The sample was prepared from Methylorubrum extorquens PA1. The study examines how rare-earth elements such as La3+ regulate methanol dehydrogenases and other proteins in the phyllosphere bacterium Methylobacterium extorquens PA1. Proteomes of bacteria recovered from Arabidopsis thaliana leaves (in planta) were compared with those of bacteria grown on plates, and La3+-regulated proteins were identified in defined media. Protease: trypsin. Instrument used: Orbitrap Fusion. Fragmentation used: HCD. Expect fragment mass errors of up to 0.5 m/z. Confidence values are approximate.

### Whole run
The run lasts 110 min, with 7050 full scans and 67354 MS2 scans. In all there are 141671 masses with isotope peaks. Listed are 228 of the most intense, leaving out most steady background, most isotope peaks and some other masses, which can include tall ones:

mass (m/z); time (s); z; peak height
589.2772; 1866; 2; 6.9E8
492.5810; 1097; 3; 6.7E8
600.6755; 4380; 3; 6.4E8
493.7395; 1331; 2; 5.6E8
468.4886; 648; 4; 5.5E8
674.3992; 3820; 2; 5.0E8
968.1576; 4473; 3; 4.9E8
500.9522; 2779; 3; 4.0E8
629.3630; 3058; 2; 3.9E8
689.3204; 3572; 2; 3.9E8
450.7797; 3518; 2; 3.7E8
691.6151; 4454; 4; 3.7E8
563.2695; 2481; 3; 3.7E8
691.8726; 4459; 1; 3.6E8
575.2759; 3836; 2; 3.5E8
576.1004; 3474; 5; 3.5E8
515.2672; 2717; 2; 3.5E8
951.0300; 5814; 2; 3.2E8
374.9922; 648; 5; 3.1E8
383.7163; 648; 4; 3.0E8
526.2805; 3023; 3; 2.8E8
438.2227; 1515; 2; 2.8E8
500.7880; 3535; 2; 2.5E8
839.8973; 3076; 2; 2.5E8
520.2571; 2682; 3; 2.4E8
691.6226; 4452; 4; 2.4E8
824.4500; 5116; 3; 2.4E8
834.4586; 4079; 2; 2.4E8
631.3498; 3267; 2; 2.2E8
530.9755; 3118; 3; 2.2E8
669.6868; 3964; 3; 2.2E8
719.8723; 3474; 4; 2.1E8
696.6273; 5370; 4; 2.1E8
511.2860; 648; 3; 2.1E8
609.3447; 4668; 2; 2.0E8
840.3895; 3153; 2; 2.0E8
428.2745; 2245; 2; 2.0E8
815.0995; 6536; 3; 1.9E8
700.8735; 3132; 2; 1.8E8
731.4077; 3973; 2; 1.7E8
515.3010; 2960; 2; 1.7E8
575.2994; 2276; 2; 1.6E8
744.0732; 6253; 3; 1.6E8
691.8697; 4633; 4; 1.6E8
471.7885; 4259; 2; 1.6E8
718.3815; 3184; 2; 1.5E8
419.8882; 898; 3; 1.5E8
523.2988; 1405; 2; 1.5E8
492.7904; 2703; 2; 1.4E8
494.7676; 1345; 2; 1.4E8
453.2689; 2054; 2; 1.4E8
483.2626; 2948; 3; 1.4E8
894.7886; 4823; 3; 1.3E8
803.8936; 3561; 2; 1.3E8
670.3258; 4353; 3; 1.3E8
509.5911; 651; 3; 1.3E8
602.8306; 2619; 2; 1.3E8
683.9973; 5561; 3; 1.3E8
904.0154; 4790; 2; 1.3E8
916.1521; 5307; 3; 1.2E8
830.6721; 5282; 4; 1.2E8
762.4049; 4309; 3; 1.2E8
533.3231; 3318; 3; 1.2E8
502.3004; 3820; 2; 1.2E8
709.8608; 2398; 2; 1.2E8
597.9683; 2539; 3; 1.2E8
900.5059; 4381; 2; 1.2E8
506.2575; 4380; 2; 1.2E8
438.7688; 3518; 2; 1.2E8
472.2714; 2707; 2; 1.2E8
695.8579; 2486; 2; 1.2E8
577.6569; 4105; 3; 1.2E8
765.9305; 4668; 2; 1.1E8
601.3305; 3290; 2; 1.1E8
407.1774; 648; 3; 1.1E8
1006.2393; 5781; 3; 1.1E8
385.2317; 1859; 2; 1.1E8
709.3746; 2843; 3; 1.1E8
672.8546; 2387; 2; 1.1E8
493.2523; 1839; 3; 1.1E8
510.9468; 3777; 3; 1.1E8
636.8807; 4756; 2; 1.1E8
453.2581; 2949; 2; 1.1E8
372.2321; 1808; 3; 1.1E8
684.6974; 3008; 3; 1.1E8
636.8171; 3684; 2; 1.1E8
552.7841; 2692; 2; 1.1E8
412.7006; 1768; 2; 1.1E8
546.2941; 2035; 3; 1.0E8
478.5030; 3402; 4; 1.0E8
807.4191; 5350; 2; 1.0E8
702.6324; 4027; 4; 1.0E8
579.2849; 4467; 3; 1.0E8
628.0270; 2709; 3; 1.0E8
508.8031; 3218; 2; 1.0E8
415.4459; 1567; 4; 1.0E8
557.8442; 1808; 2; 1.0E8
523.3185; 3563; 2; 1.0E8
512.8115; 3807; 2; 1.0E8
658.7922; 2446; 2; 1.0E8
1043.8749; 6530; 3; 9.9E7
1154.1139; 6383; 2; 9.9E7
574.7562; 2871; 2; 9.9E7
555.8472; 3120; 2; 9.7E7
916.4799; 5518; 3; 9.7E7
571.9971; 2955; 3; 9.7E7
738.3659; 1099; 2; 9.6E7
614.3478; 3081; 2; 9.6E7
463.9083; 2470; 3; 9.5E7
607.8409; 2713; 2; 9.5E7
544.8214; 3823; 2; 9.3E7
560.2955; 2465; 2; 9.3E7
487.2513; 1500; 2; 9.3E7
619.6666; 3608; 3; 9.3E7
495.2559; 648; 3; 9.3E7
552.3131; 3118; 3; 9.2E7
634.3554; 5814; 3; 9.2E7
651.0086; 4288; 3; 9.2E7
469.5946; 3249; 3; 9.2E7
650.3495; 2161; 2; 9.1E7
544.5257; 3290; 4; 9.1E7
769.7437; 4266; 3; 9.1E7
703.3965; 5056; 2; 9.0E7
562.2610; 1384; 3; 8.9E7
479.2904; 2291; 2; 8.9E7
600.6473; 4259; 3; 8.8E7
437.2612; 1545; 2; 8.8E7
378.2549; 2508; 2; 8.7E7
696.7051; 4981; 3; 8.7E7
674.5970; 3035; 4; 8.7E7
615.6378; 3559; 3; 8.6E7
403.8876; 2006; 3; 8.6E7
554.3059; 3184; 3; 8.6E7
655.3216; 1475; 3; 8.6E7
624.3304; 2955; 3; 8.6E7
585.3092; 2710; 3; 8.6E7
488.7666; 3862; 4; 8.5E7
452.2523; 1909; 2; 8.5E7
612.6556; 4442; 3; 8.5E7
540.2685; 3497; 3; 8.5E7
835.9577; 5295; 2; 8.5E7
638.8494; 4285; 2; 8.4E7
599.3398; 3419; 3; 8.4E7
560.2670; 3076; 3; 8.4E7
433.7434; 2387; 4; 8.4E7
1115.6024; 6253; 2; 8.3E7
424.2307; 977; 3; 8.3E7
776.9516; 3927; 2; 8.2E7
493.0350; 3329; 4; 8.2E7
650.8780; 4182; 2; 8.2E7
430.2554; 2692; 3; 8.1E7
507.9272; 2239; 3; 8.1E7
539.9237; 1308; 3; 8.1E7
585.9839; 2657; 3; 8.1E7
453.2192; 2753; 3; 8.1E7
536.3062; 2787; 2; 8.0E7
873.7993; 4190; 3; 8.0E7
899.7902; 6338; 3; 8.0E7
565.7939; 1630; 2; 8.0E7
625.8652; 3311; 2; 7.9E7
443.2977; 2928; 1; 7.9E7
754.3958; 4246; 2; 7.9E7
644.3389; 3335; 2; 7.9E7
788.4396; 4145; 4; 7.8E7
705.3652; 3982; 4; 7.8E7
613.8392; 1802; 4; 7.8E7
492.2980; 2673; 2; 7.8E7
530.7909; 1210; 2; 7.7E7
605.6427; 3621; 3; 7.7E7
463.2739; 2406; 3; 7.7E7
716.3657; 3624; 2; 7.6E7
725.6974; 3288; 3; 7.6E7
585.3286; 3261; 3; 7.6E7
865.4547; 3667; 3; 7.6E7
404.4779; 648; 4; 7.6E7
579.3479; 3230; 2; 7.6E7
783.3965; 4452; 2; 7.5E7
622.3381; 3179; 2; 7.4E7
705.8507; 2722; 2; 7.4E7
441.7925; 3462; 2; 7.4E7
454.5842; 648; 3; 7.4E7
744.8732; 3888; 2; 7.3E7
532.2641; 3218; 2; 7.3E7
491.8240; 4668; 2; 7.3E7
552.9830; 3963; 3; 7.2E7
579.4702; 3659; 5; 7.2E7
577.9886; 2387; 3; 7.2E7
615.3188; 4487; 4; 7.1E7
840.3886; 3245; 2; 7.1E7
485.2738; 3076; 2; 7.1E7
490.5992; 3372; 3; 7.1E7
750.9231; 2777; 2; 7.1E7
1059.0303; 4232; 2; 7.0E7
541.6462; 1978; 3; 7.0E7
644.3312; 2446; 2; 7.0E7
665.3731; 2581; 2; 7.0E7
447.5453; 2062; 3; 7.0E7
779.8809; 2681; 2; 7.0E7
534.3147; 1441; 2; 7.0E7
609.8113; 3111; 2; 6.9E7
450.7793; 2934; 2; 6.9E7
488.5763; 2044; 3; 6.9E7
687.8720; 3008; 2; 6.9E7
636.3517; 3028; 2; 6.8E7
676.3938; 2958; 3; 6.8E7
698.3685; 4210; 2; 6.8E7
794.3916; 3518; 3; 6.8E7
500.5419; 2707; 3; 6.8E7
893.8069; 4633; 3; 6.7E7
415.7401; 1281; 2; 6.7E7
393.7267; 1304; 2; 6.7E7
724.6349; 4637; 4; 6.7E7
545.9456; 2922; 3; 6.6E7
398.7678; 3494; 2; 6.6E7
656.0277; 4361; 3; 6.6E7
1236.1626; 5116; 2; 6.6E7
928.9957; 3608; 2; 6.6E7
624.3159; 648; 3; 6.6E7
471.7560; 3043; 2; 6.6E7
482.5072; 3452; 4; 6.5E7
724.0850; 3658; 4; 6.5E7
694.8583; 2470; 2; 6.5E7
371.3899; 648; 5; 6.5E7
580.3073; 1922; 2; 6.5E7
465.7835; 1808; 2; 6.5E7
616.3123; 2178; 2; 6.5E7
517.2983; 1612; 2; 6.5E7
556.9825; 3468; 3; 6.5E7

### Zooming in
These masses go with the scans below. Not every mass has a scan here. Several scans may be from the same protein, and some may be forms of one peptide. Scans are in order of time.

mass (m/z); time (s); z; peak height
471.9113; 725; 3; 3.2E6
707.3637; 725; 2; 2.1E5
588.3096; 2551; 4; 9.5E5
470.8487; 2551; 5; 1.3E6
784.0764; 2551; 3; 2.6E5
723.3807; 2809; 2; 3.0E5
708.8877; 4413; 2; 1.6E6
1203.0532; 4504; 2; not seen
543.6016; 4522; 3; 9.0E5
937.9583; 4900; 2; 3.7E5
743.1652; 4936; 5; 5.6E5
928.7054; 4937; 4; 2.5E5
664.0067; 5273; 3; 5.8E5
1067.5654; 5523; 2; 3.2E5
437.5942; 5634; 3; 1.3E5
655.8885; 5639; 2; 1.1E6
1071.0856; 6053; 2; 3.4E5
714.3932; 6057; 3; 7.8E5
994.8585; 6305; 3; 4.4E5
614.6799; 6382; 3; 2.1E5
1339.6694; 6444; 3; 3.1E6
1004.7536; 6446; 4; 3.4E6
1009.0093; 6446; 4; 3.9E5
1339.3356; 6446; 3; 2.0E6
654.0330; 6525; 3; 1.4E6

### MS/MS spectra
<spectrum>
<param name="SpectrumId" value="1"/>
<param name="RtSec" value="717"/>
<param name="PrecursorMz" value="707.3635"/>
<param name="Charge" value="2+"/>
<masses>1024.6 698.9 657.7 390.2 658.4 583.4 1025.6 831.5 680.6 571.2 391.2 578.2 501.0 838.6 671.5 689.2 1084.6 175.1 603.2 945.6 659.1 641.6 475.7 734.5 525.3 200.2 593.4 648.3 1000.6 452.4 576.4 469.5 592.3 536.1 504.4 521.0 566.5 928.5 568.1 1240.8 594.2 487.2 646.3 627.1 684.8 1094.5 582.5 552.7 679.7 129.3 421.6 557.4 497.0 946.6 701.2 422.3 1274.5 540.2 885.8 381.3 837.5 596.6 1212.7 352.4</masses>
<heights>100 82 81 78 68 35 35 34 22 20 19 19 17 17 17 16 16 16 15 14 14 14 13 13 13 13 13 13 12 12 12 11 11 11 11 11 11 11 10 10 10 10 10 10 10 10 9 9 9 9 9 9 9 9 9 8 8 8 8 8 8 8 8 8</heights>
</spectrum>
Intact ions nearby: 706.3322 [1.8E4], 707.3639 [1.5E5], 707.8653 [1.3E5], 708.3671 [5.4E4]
Annotated peaks: 129.3 -> b2+ | 175.1 -> y1+ | 200.2 -> b3+ | 390.2 -> y3+ | 391.2 -> y3+ 13C | 452.4 -> b5-NH3+ | 469.5 -> b5+ | 576.4 -> y5+ | 583.4 -> b6+ | 680.6 -> b7+ | 734.5 -> y7+ | 831.5 -> y8+ | 838.6 -> b9+ | 928.5 -> y9-NH3+ | 945.6 -> y9+ | 946.6 -> y9+ 13C | 1024.6 -> b11+ | 1025.6 -> b11+ 13C | 1084.6 -> y10-NH3+ | 1094.5 -> b12-NH3+
Plausible peptides:
1) AGALRNPSAADSQR | secure
Source protein: ATP synthase subunit c (atpE, A0A1S1P6E5, Methylorubrum extorquens)

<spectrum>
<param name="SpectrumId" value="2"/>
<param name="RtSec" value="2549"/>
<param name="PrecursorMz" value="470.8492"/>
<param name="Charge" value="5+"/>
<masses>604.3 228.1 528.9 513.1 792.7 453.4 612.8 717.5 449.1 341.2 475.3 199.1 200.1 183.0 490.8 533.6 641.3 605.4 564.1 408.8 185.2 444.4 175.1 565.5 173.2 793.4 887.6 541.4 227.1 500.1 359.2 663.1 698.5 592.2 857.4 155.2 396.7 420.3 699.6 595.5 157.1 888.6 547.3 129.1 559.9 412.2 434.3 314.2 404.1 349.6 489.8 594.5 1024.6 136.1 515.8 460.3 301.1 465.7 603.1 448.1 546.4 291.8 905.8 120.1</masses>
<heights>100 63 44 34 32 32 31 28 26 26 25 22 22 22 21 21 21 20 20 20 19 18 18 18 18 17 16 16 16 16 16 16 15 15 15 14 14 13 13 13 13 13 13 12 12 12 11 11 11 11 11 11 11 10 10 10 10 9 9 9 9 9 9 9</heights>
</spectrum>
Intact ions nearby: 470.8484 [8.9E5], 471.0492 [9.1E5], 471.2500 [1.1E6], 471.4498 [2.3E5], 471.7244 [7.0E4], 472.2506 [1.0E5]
Annotated peaks: 136.1 -> immonium Y | 157.1 -> y1-H2O+ | 175.1 -> y1+ | 228.1 -> b2+ | 341.2 -> b3+ | 359.2 -> y6++ | 404.1 -> y3+ | 412.2 -> b4+ | 444.4 -> y8++ | 475.3 -> y4+ | 528.9 -> y14+++ | 541.4 -> b5+ | 594.5 -> y10++ | 604.3 -> y5+ | 605.4 -> y5+ 13C | 663.1 -> y11++ | 698.5 -> y12++ | 717.5 -> y6+ | 792.7 -> y14++ | 887.6 -> y8+ | 1024.6 -> y9+ or b19++
Plausible peptides:
1) LNIAEPESTAHYHGLIEATKR | secure
Source protein: Gamma-glutamyltransferase (KEC54_05900, A0AAX3WKK1, Methylorubrum extorquens)

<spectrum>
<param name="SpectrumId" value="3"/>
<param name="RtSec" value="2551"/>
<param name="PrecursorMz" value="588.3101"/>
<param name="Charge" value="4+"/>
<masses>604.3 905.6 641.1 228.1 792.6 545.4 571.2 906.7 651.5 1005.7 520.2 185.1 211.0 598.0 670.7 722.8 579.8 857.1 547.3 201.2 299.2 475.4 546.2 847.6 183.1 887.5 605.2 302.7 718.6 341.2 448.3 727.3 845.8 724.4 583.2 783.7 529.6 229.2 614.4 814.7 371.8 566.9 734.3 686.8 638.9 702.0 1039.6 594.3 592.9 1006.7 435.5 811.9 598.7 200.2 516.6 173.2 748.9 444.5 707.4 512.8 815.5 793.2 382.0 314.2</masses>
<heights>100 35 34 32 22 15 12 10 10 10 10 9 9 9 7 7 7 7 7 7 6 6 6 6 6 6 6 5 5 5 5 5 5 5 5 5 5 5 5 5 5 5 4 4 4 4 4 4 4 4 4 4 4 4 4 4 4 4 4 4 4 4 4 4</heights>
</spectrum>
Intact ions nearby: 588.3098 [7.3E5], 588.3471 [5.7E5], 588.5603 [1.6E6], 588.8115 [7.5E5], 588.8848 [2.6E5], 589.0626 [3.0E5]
Same neutral mass as scan 2, in a different charge state and at about the same time. The peaks in common include scan 2's b2+, b3+, y4+, y5+, y8+, y10++ and y14++.
Annotated peaks: 200.2 -> a2+ | 211.0 -> b2-NH3+ | 228.1 -> b2+ | 341.2 -> b3+ | 475.4 -> y4+ | 545.4 -> b15+++ | 594.3 -> y10++ | 598.0 -> y16-H2O+++ | 604.3 -> y5+ | 605.2 -> y5+ 13C | 641.1 -> y17-H2O+++ | 748.9 -> y13++ | 792.6 -> y14++ | 857.1 -> y15++ | 887.5 -> y8+ | 905.6 -> y16++ | 1005.7 -> y18++
Plausible peptides:
1) LNIAEPESTAHYHGLIEATKR | secure
Source protein: Gamma-glutamyltransferase (KEC54_05900, A0AAX3WKK1, Methylorubrum extorquens)

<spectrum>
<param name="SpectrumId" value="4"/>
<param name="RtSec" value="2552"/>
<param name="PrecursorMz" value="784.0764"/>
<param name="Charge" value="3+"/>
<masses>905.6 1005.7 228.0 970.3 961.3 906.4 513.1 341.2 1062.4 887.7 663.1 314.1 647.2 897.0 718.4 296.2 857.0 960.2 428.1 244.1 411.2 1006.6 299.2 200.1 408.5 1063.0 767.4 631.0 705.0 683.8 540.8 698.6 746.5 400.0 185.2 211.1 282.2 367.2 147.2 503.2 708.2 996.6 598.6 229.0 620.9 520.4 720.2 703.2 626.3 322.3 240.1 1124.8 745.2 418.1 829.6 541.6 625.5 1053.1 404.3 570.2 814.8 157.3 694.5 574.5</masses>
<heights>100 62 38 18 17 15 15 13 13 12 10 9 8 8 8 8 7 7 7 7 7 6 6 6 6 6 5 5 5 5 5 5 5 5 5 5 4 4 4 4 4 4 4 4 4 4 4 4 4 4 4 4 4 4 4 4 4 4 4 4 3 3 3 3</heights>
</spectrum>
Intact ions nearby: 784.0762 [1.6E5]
Same neutral mass as scan 2, at another charge and at about the same time. Shared peaks include scan 2's b2+, b3+, y3+, y8+, y11++ and y12++.
Annotated peaks: 200.1 -> a2+ | 211.1 -> b2-NH3+ | 228.0 -> b2+ | 341.2 -> b3+ | 404.3 -> y3+ | 513.1 -> y9++ | 647.2 -> y17+++ | 663.1 -> y11++ | 698.6 -> y12++ | 767.4 -> b7+ | 857.0 -> y15++ | 887.7 -> y8+ | 897.0 -> y16-NH3++ or y16-H2O++ | 905.6 -> y16++ | 961.3 -> y17-H2O++ or y17-NH3++ | 970.3 -> y17++ | 1005.7 -> y18++ | 1062.4 -> y19++
Plausible peptides:
1) LNIAEPESTAHYHGLIEATKR | secure
Source protein: Gamma-glutamyltransferase (KEC54_05900, A0AAX3WKK1, Methylorubrum extorquens)

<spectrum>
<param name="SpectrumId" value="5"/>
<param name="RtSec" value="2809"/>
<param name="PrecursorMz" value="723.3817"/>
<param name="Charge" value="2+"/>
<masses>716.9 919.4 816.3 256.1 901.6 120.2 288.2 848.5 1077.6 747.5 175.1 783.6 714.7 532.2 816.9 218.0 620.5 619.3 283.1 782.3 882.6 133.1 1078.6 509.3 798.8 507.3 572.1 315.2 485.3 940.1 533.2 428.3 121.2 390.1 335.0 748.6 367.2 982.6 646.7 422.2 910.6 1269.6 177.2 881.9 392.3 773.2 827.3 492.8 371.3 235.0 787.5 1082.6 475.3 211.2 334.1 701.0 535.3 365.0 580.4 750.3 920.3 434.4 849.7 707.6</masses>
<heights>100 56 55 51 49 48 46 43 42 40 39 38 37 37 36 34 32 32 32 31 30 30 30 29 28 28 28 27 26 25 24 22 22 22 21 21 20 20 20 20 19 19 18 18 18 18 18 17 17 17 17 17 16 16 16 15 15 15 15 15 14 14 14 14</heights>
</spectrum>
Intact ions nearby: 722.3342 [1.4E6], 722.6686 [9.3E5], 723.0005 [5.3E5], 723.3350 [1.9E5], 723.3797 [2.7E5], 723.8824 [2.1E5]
Annotated peaks: 175.1 -> y1+ | 256.1 -> b3+ | 335.0 -> y2+ | 428.3 -> a5+ | 434.4 -> y3+ | 509.3 -> b6-H2O+ | 580.4 -> b7-H2O+ | 619.3 -> y5+ | 714.7 -> prec-H2O++ | 747.5 -> y7+ | 748.6 -> y7+ 13C | 827.3 -> b10+ | 848.5 -> y8+ | 849.7 -> y8+ 13C | 919.4 -> y9+ | 920.3 -> y9+ 13C | 1077.6 -> y11+ | 1078.6 -> y11+ 13C
Plausible peptides:
1) AALLSAATGAGQVC[+57.0215]R | secure
Source protein: Peptidoglycan-binding protein (KEC54_03805, A0AAX3WKJ6, Methylorubrum extorquens)

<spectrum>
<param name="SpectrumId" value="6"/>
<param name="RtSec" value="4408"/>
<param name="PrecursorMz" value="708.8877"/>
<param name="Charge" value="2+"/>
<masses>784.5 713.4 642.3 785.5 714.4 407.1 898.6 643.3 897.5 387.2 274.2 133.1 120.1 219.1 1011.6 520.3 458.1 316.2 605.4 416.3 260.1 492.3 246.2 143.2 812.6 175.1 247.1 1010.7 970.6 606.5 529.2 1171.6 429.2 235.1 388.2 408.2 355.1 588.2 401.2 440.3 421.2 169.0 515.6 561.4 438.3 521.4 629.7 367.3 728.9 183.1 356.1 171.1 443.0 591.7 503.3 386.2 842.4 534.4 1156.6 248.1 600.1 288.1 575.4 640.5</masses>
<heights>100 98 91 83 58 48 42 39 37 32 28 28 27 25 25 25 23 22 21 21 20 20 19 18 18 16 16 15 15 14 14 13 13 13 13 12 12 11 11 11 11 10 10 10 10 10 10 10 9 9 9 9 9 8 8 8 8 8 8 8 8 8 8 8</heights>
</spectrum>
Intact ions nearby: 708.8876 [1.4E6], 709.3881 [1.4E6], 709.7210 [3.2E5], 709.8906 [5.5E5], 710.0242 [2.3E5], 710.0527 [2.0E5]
Annotated peaks: 175.1 -> y1+ | 219.1 -> a2+ | 246.2 -> y2+ | 247.1 -> b2+ | 407.1 -> b3+ | 408.2 -> b3+ 13C | 416.3 -> y4+ | 492.3 -> a4+ | 520.3 -> b4+ | 521.4 -> b4+ 13C | 605.4 -> a5+ | 642.3 -> y6+ | 643.3 -> y6+ 13C | 713.4 -> y7+ | 714.4 -> y7+ 13C | 784.5 -> y8+ | 897.5 -> y9+ | 1010.7 -> y10+ | 1171.6 -> b11+
Plausible peptides:
1) FVC[+57.0215]LLAAPEGIAR | secure
Source protein: Uracil phosphoribosyltransferase (upp, A0A1P8QWE4, Methylorubrum extorquens)

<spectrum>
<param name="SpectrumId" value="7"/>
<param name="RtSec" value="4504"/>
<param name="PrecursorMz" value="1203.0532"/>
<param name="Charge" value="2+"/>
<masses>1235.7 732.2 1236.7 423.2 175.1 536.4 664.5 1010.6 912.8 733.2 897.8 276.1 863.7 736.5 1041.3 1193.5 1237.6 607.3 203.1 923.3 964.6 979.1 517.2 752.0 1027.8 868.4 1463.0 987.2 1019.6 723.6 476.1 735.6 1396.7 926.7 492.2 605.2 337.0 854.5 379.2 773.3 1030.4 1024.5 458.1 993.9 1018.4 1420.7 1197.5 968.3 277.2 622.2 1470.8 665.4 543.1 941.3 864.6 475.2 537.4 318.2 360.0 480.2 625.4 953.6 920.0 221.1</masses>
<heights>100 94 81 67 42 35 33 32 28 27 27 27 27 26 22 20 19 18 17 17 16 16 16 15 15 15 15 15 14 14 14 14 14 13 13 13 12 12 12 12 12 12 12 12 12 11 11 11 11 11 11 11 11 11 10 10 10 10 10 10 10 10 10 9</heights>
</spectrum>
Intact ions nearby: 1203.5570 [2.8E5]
Annotated peaks: 175.1 -> y1+ | 203.1 -> a2+ | 276.1 -> y2+ | 318.2 -> b3+ | 423.2 -> y3+ | 536.4 -> y4+ | 537.4 -> y4+ 13C | 607.3 -> b6-H2O+ | 625.4 -> b6+ | 664.5 -> y5+ | 665.4 -> y5+ 13C | 735.6 -> y6+ | 863.7 -> y7+ | 864.6 -> y7+ 13C | 1010.6 -> y8+ | 1024.5 -> b11-H2O+ | 1235.7 -> y10+ | 1236.7 -> y10+ 13C | 1420.7 -> y12+
Plausible peptides:
1) VMSYGSMGGDGQPQFQAQIFTR | secure
Source protein: Gamma-glutamyltransferase (KEC54_05900, A0AAX3WKK1, Methylorubrum extorquens)

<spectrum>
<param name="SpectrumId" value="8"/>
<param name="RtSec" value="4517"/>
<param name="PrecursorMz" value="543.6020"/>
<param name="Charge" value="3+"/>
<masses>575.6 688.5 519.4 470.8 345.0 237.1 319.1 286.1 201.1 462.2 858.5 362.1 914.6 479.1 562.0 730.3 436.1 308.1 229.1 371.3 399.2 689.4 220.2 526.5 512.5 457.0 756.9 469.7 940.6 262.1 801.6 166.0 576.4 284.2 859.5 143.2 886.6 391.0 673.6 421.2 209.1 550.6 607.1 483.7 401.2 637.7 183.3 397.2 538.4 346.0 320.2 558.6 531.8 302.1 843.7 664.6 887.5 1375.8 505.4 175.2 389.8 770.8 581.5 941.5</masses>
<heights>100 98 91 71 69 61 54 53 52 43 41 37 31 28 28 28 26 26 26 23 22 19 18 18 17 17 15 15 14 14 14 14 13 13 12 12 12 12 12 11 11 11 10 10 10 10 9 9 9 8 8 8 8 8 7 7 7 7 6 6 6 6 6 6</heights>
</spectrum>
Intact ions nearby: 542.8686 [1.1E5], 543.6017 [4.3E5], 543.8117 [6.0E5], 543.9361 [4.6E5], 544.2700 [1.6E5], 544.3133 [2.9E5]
Annotated peaks: no assignments
Plausible peptides: no confident match

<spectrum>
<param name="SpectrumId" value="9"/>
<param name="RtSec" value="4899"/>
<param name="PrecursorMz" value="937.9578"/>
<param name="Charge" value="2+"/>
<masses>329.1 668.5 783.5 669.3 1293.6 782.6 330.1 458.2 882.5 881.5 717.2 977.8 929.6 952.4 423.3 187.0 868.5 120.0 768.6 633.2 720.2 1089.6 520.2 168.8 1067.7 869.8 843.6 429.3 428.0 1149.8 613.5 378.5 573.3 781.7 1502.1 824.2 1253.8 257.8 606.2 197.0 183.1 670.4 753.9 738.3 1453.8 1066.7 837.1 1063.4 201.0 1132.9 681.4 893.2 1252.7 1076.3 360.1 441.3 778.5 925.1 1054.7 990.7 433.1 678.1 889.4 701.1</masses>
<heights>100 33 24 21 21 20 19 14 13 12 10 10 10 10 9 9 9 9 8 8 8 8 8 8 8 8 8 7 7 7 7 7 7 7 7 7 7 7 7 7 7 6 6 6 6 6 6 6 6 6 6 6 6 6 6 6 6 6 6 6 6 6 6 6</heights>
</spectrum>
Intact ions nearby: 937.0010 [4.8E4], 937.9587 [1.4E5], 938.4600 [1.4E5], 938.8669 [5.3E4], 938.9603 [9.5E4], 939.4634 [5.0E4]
Annotated peaks: 120.0 -> immonium F | 329.1 -> y3+ | 423.3 -> b4+ | 441.3 -> y4-NH3+ | 458.2 -> y4+ | 668.5 -> y6+ | 720.2 -> b7-H2O+ | 738.3 -> b7+ | 782.6 -> y7+ | 881.5 -> y8+ | 952.4 -> y9+ | 1066.7 -> y10+ | 1252.7 -> y12+
Plausible peptides:
1) GMSFSLDANAVNPLEPGR | secure
Source protein: Gamma-glutamyltransferase (KEC54_05900, A0AAX3WKK1, Methylorubrum extorquens)

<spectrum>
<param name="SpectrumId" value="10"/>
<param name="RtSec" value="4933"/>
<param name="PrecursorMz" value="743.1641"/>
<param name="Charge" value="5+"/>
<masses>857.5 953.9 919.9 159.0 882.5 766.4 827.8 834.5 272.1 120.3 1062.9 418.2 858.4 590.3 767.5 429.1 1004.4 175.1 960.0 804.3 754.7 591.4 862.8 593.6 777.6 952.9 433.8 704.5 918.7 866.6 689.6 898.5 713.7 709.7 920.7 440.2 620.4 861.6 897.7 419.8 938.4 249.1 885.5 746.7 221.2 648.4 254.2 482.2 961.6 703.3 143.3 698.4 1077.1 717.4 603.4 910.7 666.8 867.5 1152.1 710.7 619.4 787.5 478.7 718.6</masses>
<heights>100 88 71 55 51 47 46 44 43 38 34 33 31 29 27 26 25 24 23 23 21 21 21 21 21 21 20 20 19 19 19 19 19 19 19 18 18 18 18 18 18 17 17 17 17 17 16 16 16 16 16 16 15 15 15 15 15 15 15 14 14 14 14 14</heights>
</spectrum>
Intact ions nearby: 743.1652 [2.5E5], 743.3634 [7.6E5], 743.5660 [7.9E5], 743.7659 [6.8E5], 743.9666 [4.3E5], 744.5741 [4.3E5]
Annotated peaks: 120.3 -> immonium F | 159.0 -> immonium W | 175.1 -> y1+ | 418.2 -> y4+ or b4+ | 433.8 -> b8++ | 482.2 -> b9++ | 590.3 -> y6+ | 703.3 -> y7+ | 746.7 -> b14++ | 827.8 -> b23+++ | 857.5 -> y9+ | 858.4 -> y9+ 13C | 866.6 -> b8+ | 919.9 -> b25+++ | 953.9 -> y18++ | 1077.1 -> b20-H2O++
Plausible peptides:
1) FQAAHPDVPVWTAAIDSHLNDHGYIVPGLGDAGDR | probable
Source protein: Uracil phosphoribosyltransferase (upp, A0A1P8QWE4, Methylorubrum extorquens)

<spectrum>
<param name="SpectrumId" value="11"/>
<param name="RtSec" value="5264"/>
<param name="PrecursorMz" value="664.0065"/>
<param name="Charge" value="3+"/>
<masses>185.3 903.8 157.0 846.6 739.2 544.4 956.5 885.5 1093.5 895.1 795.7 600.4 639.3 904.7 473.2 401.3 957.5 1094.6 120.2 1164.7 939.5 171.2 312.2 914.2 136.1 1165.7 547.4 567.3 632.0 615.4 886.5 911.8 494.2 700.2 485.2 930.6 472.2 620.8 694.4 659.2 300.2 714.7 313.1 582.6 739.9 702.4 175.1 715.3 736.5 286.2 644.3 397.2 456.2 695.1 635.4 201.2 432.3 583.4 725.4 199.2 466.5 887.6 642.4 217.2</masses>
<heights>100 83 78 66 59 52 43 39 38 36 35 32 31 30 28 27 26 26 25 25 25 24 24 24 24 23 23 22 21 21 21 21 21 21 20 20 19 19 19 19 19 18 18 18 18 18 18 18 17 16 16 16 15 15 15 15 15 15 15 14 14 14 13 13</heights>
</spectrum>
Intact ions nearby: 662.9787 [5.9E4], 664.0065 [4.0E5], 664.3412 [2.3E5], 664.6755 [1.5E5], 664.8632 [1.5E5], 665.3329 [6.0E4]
Annotated peaks: 120.2 -> immonium F | 136.1 -> immonium Y | 185.3 -> b2+ | 300.2 -> b3+ | 401.3 -> b4+ | 485.2 -> y3+ | 544.4 -> b11-H2O++ | 547.4 -> y9++ | 600.4 -> y4+ | 639.3 -> y11++ | 715.3 -> y5+ | 739.2 -> y13++ | 795.7 -> y14++ | 885.5 -> y7+ | 886.5 -> y7+ 13C | 903.8 -> y16++ | 956.5 -> y8+ | 957.5 -> y8+ 13C | 1093.5 -> y9+ | 1094.6 -> y9+ 13C | 1164.7 -> y10+ | 1165.7 -> y10+ 13C
Plausible peptides:
1) LADTLAQLAHAGLDDFYR | secure
Source protein: Gamma-glutamyltransferase (KEC54_05900, A0AAX3WKK1, Methylorubrum extorquens)

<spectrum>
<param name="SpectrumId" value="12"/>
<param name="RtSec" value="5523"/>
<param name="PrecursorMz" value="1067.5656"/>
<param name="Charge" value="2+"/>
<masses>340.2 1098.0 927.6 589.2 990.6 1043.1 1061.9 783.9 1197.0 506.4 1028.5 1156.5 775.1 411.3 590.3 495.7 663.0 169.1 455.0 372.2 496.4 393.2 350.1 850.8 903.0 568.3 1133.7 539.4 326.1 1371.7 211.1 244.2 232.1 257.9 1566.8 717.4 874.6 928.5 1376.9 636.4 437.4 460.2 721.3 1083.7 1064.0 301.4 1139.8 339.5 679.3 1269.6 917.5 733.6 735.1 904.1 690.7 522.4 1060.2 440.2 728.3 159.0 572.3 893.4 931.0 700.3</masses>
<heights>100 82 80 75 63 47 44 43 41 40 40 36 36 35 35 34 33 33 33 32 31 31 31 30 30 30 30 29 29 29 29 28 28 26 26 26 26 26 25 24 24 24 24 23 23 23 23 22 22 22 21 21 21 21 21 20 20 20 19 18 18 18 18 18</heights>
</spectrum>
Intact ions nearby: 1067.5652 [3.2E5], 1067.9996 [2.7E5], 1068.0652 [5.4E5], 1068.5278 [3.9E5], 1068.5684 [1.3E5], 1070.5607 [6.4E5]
Annotated peaks: 211.1 -> b2-H2O+ | 232.1 -> y2+ | 326.1 -> b3+ | 411.3 -> a4+ | 568.3 -> b5+ | 572.3 -> y5-NH3+ | 589.2 -> y5+ | 590.3 -> y5+ 13C | 700.3 -> y6-NH3+ | 717.4 -> y6+ | 783.9 -> y14++ | 927.6 -> y8+ | 928.5 -> y8+ 13C | 1028.5 -> y9+ | 1156.5 -> y10+ | 1269.6 -> y11+ | 1566.8 -> y14+
Plausible peptides:
1) DLPLEPVTIQTPIQPMEGR | secure
Source protein: Uracil phosphoribosyltransferase (upp, A0A1P8QWE4, Methylorubrum extorquens)

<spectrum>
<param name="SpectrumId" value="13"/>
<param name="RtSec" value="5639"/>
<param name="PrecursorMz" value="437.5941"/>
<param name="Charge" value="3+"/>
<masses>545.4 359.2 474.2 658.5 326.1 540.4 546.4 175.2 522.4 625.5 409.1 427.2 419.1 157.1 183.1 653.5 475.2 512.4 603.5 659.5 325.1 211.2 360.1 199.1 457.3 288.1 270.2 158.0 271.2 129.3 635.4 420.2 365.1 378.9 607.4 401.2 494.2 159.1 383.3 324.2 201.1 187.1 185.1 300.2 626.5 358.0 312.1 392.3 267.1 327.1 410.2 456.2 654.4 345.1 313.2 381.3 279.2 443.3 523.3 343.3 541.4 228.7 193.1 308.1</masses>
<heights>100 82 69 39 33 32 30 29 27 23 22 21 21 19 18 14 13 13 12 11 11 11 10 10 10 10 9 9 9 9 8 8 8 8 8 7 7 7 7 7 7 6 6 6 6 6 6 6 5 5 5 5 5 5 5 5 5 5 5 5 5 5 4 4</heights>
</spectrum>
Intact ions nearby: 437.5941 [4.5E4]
Annotated peaks: 157.1 -> y1-H2O+ | 175.2 -> y1+ | 183.1 -> a2+ | 211.2 -> b2+ | 288.1 -> y2+ | 359.2 -> y3+ | 360.1 -> y3+ 13C | 457.3 -> y4-NH3+ | 474.2 -> y4+ | 475.2 -> y4+ 13C | 512.4 -> b10++ or a5+ | 522.4 -> b5-H2O+ | 523.3 -> b5-H2O+ 13C | 540.4 -> b5+ | 541.4 -> b5+ 13C | 545.4 -> y5+ | 546.4 -> y5+ 13C | 635.4 -> b6-H2O+ | 653.5 -> b6+ | 654.4 -> b6+ 13C | 658.5 -> y6+ | 659.5 -> y6+ 13C
Plausible peptides:
1) LPLDTILADAIR | secure
Source protein: Gamma-glutamyltransferase (KEC54_05900, A0AAX3WKK1, Methylorubrum extorquens)

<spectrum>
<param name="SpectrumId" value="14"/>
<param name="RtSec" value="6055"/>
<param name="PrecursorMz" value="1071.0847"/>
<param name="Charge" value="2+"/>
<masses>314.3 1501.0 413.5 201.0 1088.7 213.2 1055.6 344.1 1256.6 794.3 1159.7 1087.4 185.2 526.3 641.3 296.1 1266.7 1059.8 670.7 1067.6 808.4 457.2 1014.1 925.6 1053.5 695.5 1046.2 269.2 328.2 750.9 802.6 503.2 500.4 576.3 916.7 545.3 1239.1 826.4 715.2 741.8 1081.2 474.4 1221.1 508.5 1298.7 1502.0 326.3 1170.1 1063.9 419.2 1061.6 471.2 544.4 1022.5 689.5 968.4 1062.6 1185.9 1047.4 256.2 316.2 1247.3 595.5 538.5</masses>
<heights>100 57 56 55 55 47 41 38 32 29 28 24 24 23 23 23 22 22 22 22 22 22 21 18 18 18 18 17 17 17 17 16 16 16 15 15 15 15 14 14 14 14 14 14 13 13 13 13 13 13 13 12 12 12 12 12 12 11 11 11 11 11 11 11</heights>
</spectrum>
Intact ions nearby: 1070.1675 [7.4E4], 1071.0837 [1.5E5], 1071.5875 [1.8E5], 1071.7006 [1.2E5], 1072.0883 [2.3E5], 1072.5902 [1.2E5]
Annotated peaks: 201.0 -> b2+ | 296.1 -> b3-H2O+ | 314.3 -> b3+ | 413.5 -> b4+ | 457.2 -> y4-NH3+ | 474.4 -> y4+ | 508.5 -> b5-H2O+ | 526.3 -> b5+ | 545.3 -> y5+ | 641.3 -> b6+ | 750.9 -> y15++ | 802.6 -> y8+ | 808.4 -> y16++ | 916.7 -> y9+ | 1053.5 -> b10+ | 1088.7 -> y11+ | 1159.7 -> y12+ | 1501.0 -> y15+ | 1502.0 -> y15+ 13C
Plausible peptides:
1) TVLVLDPMLATANSAVAAVER | secure
Source protein: Uracil phosphoribosyltransferase (upp, A0A1P8QWE4, Methylorubrum extorquens)

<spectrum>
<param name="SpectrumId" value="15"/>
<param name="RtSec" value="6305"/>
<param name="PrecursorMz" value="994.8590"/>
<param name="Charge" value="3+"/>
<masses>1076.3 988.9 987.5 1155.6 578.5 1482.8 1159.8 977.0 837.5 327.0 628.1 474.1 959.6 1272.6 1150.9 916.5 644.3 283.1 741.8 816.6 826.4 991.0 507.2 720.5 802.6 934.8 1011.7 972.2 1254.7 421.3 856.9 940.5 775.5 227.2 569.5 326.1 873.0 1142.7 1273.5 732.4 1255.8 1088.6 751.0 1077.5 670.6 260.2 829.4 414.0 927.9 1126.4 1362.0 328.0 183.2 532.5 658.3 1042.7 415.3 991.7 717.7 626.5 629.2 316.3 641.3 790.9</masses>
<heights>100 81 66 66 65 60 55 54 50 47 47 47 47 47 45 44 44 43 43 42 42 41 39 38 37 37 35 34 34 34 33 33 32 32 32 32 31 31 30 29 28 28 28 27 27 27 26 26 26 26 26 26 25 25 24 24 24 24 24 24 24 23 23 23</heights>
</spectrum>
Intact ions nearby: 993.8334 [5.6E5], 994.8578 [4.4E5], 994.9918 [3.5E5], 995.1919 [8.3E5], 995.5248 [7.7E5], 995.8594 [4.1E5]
Compared with scan 14, this peptide measures about 841.40 Da heavier. The peaks in common include scan 14's y4+, y8+, y9+, y11+, y12+ and y15++. Shifted by that mass: that scan's b2+ to 1042.7 (b10+ here), b3+ to 1155.6 (b11+ here), b4+ to 1254.7 (b12+ here), b6+ to 1482.8 (b14+ here).
Annotated peaks: 474.1 -> y4+ | 578.5 -> b11++ | 626.5 -> y6-H2O+ | 628.1 -> b12++ | 644.3 -> y6+ | 658.3 -> a7+ | 741.8 -> b14++ | 751.0 -> y15++ | 790.9 -> b15++ | 802.6 -> y8+ | 916.5 -> y9+ | 987.5 -> y10+ | 988.9 -> prec-H2O+++ | 1042.7 -> b10+ | 1088.6 -> y11+ | 1155.6 -> b11+ | 1159.8 -> y12+ | 1254.7 -> b12+ | 1255.8 -> b12+ 13C | 1272.6 -> y13+ | 1273.5 -> y13+ 13C | 1482.8 -> b14+
Plausible peptides:
1) SPSDLADRTVLVLDPMLATANSAVAAVER | secure
Source protein: Uracil phosphoribosyltransferase (upp, A0A1P8QWE4, Methylorubrum extorquens)

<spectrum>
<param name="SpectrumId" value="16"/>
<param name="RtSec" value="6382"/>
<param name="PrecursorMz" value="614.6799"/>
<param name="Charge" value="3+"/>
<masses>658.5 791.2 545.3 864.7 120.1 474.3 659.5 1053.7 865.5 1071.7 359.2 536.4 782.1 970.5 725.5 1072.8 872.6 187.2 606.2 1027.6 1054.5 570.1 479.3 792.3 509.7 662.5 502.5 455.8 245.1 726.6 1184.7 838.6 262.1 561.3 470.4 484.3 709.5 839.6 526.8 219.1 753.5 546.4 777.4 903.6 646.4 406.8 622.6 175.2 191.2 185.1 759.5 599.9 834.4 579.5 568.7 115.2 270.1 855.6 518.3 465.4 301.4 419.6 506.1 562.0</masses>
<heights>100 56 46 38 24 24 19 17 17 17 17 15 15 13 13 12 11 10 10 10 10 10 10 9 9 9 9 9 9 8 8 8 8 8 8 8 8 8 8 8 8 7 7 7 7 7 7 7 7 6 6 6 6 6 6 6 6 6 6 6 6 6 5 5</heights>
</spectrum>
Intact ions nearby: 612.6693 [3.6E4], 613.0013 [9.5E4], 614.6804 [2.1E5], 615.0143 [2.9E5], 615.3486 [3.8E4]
Relative to scan 13, this peptide measures about 531.26 Da heavier. Shared peaks include that scan's y1+, y3+, y4+, y5+ and y6+. Shifted by that mass: scan 13's b5+ to 1071.7 (b10+ here), b6+ to 1184.7 (b11+ here).
Annotated peaks: 115.2 -> b1+ | 120.1 -> immonium F | 175.2 -> y1+ | 262.1 -> b2+ | 359.2 -> y3+ | 474.3 -> y4+ | 536.4 -> b10++ | 545.3 -> y5+ | 546.4 -> y5+ 13C | 658.5 -> y6+ | 659.5 -> y6+ 13C | 782.1 -> y15-H2O++ | 791.2 -> y15++ | 834.4 -> b16++ | 864.7 -> y16++ | 872.6 -> y8+ | 970.5 -> b9+ | 1071.7 -> b10+ | 1072.8 -> b10+ 13C | 1184.7 -> b11+
Plausible peptides:
1) [+43.0058]-AFGGRLPLDTILADAIR | favoured
Source protein: Gamma-glutamyltransferase (KEC54_05900, A0AAX3WKK1, Methylorubrum extorquens), if the peptide is right

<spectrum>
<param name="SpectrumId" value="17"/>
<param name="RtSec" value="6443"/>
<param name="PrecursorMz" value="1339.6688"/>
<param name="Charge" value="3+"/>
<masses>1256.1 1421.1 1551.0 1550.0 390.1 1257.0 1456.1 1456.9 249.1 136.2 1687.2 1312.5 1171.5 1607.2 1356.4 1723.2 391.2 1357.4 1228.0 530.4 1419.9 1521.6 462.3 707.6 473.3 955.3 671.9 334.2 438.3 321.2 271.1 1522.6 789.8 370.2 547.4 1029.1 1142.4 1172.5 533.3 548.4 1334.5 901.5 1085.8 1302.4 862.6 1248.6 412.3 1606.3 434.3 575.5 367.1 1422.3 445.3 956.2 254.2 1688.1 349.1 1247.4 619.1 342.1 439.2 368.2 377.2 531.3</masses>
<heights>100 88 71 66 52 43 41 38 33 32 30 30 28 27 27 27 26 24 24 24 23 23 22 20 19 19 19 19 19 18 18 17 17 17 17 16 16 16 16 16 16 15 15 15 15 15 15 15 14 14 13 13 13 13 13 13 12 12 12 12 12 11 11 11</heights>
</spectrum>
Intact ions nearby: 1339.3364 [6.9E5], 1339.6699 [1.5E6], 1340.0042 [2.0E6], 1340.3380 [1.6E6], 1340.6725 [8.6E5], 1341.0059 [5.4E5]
Annotated peaks: 136.2 -> immonium Y | 249.1 -> a2+ | 334.2 -> b3+ | 377.2 -> a4+ | 390.1 -> y3+ | 434.3 -> a5+ | 462.3 -> b5+ | 473.3 -> y9++ | 547.4 -> a6+ | 575.5 -> b6+ | 671.9 -> y13++ | 707.6 -> y14++ | 862.6 -> y16++ | 901.5 -> b9-H2O+ | 1029.1 -> y19++ | 1085.8 -> y20++ | 1142.4 -> y21++ or y34-H2O+++ | 1171.5 -> y22++ | 1228.0 -> y23++ | 1256.1 -> y24++ | 1312.5 -> y25++ | 1356.4 -> y26++ | 1456.1 -> y29++ | 1521.6 -> y30++ | 1550.0 -> y31++ | 1606.3 -> y32++
Plausible peptides:
1) YIGAGLAC[+57.0215]LGMAGASIGLGNLFGQ[+0.9840]FYAGALRNPSAADSQR | uncertain
2) YIGAGLAC[+57.0215]LGMAGASIGLGNLFGQFYAGALRN[+0.9840]PSAADSQR | outside chance
3) YIGAGLAC[+57.0215]LGMAGASIGLGNLFGQFYAGALRNPSAADSQ[+0.9840]R | outside chance
The peaks do not settle the modification site.
Source protein: ATP synthase subunit c (atpE, A0A1S1P6E5, Methylorubrum extorquens)

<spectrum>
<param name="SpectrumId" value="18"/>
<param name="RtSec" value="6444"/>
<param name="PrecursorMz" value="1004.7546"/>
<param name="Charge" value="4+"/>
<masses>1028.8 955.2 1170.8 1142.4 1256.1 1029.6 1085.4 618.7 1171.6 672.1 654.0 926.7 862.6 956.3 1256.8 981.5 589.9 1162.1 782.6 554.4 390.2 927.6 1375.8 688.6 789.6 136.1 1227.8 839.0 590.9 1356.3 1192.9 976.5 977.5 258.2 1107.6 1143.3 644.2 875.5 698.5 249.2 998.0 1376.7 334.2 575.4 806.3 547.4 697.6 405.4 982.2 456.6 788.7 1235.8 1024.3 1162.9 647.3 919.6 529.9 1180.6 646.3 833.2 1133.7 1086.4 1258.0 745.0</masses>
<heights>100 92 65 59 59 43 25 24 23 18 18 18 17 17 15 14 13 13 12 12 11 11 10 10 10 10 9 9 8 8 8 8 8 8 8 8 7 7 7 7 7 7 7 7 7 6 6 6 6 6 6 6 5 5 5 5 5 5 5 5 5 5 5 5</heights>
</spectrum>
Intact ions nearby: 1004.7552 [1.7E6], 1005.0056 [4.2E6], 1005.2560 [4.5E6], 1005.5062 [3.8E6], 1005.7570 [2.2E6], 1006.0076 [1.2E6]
Annotated peaks: 136.1 -> immonium Y | 249.2 -> a2+ | 334.2 -> b3+ | 390.2 -> y3+ | 405.4 -> b4+ | 547.4 -> a6+ | 554.4 -> b11++ | 575.4 -> b6+ | 589.9 -> b12++ | 646.3 -> b7+ | 647.3 -> y6+ | 654.0 -> b14++ | 672.1 -> y13++ | 782.6 -> b17++ | 806.3 -> b8+ | 839.0 -> b18++ | 862.6 -> y16++ | 919.6 -> b9+ | 926.7 -> y17++ | 955.2 -> y18++ | 976.5 -> b10+ | 981.5 -> b21++ | 1028.8 -> y19++ | 1085.4 -> y20++ | 1107.6 -> b11+ | 1142.4 -> y21++ | 1170.8 -> y22++ | 1235.8 -> b13+ | 1256.1 -> y24++
Plausible peptides:
1) YIGAGLAC[+57.0215]LGMAGASIGLGNLFGQFYAGALRNPSAADSQR | secure
Source protein: ATP synthase subunit c (atpE, A0A1S1P6E5, Methylorubrum extorquens)

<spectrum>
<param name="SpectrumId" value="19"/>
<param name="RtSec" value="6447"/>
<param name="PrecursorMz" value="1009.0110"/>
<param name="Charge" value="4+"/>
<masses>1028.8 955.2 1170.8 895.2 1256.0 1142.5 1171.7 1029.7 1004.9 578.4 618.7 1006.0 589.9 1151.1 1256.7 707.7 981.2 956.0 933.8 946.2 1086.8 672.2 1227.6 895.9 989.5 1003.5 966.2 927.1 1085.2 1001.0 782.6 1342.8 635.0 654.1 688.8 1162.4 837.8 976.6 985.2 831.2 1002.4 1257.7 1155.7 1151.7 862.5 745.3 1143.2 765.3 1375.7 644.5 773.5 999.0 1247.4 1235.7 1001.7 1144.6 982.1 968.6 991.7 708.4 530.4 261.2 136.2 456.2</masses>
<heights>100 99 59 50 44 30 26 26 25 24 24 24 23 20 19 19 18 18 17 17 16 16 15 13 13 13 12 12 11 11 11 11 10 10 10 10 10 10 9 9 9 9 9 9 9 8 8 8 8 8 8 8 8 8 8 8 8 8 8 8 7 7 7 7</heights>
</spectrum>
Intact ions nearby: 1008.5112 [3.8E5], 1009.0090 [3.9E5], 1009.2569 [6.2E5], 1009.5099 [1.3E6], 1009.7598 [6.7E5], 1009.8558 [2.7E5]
Annotated peaks: 831.2 -> y8+ | 927.1 -> y17++ | 946.2 -> y9+ | 955.2 -> y18++ | 976.6 -> b10+ | 1028.8 -> y19++ | 1142.5 -> y21++ | 1170.8 -> y22++ | 1227.6 -> y23++ | 1256.0 -> y24++
Plausible peptides:
1) YIGAGLAC[+57.0215]LGM[+15.9949]AGASIGLGNLFGQFYAGALRN[+0.9840]PSAADSQR | uncertain
2) YIGAGLAC[+57.0215]LGM[+15.9949]AGASIGLGN[+0.9840]LFGQFYAGALRNPSAADSQR | outside chance
3) YIGAGLAC[+57.0215]LGM[+15.9949]AGASIGLGNLFGQFYAGALRNPSAADSQR as its M+1 isotope | outside chance
4) YIGAGLAC[+57.0215]LGM[+15.9949]AGASIGLGNLFGQ[+0.9840]FYAGALRNPSAADSQR | outside chance
The 1 Da shift has two readings: isotope or deamidation.
Source protein: ATP synthase subunit c (atpE, A0A1S1P6E5, Methylorubrum extorquens), if the peptide is right

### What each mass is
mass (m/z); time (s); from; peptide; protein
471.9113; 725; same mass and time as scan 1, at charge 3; AGALRNPSAADSQR; atpE
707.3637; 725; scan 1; AGALRNPSAADSQR; atpE
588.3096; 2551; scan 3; LNIAEPESTAHYHGLIEATKR; Gamma-glutamyltransferase (A0AAX3WKK1)
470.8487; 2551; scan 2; LNIAEPESTAHYHGLIEATKR; Gamma-glutamyltransferase (A0AAX3WKK1)
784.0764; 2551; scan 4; LNIAEPESTAHYHGLIEATKR; Gamma-glutamyltransferase (A0AAX3WKK1)
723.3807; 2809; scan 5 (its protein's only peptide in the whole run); AALLSAATGAGQVC[+57.0215]R; Peptidoglycan-binding protein (A0AAX3WKJ6) (rests on one peptide)
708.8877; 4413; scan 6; FVC[+57.0215]LLAAPEGIAR; upp
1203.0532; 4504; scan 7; VMSYGSMGGDGQPQFQAQIFTR; Gamma-glutamyltransferase (A0AAX3WKK1)
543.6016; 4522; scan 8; unassigned; -
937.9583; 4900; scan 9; GMSFSLDANAVNPLEPGR; Gamma-glutamyltransferase (A0AAX3WKK1)
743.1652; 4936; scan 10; FQAAHPDVPVWTAAIDSHLNDHGYIVPGLGDAGDR; upp
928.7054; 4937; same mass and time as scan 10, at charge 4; FQAAHPDVPVWTAAIDSHLNDHGYIVPGLGDAGDR; upp
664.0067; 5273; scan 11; LADTLAQLAHAGLDDFYR; Gamma-glutamyltransferase (A0AAX3WKK1)
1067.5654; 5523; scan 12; DLPLEPVTIQTPIQPMEGR; upp
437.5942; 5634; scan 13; LPLDTILADAIR; Gamma-glutamyltransferase (A0AAX3WKK1)
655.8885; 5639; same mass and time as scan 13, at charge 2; LPLDTILADAIR; Gamma-glutamyltransferase (A0AAX3WKK1)
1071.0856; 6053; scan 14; TVLVLDPMLATANSAVAAVER; upp
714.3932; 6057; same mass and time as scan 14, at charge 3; TVLVLDPMLATANSAVAAVER; upp
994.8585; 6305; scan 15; SPSDLADRTVLVLDPMLATANSAVAAVER; upp
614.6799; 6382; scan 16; [+43.0058]-AFGGRLPLDTILADAIR (uncertain); Gamma-glutamyltransferase (A0AAX3WKK1), if the peptide is right
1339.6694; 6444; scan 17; YIGAGLAC[+57.0215]LGMAGASIGLGNLFGQ[+0.9840]FYAGALRNPSAADSQR (site uncertain); atpE
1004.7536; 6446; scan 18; YIGAGLAC[+57.0215]LGMAGASIGLGNLFGQFYAGALRNPSAADSQR; atpE
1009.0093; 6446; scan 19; YIGAGLAC[+57.0215]LGM[+15.9949]AGASIGLGNLFGQFYAGALRN[+0.9840]PSAADSQR (only a guess); atpE, if the peptide is right
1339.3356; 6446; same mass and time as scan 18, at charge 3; YIGAGLAC[+57.0215]LGMAGASIGLGNLFGQFYAGALRNPSAADSQR; atpE
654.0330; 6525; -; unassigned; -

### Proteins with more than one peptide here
- Scans 1, 17 and 18: 2 peptides of ATP synthase subunit c (atpE, A0A1S1P6E5, Methylorubrum extorquens). These scans cover residues 8-47 of its 75 residues. Scan 19 may belong here too.
- Scans 2, 3, 4, 7, 9, 11 and 13: 5 peptides of Gamma-glutamyltransferase (KEC54_05900, A0AAX3WKK1, Methylorubrum extorquens). These scans cover residues 127-138, 189-206, 271-291, 383-400 and 418-439 of its 531 residues. Scan 16 may belong here too.
- Scans 6, 10, 12, 14 and 15: 5 peptides of Uracil phosphoribosyltransferase (upp, A0A1P8QWE4, Methylorubrum extorquens). These scans cover residues 54-72, 125-153 and 164-211 of its 216 residues.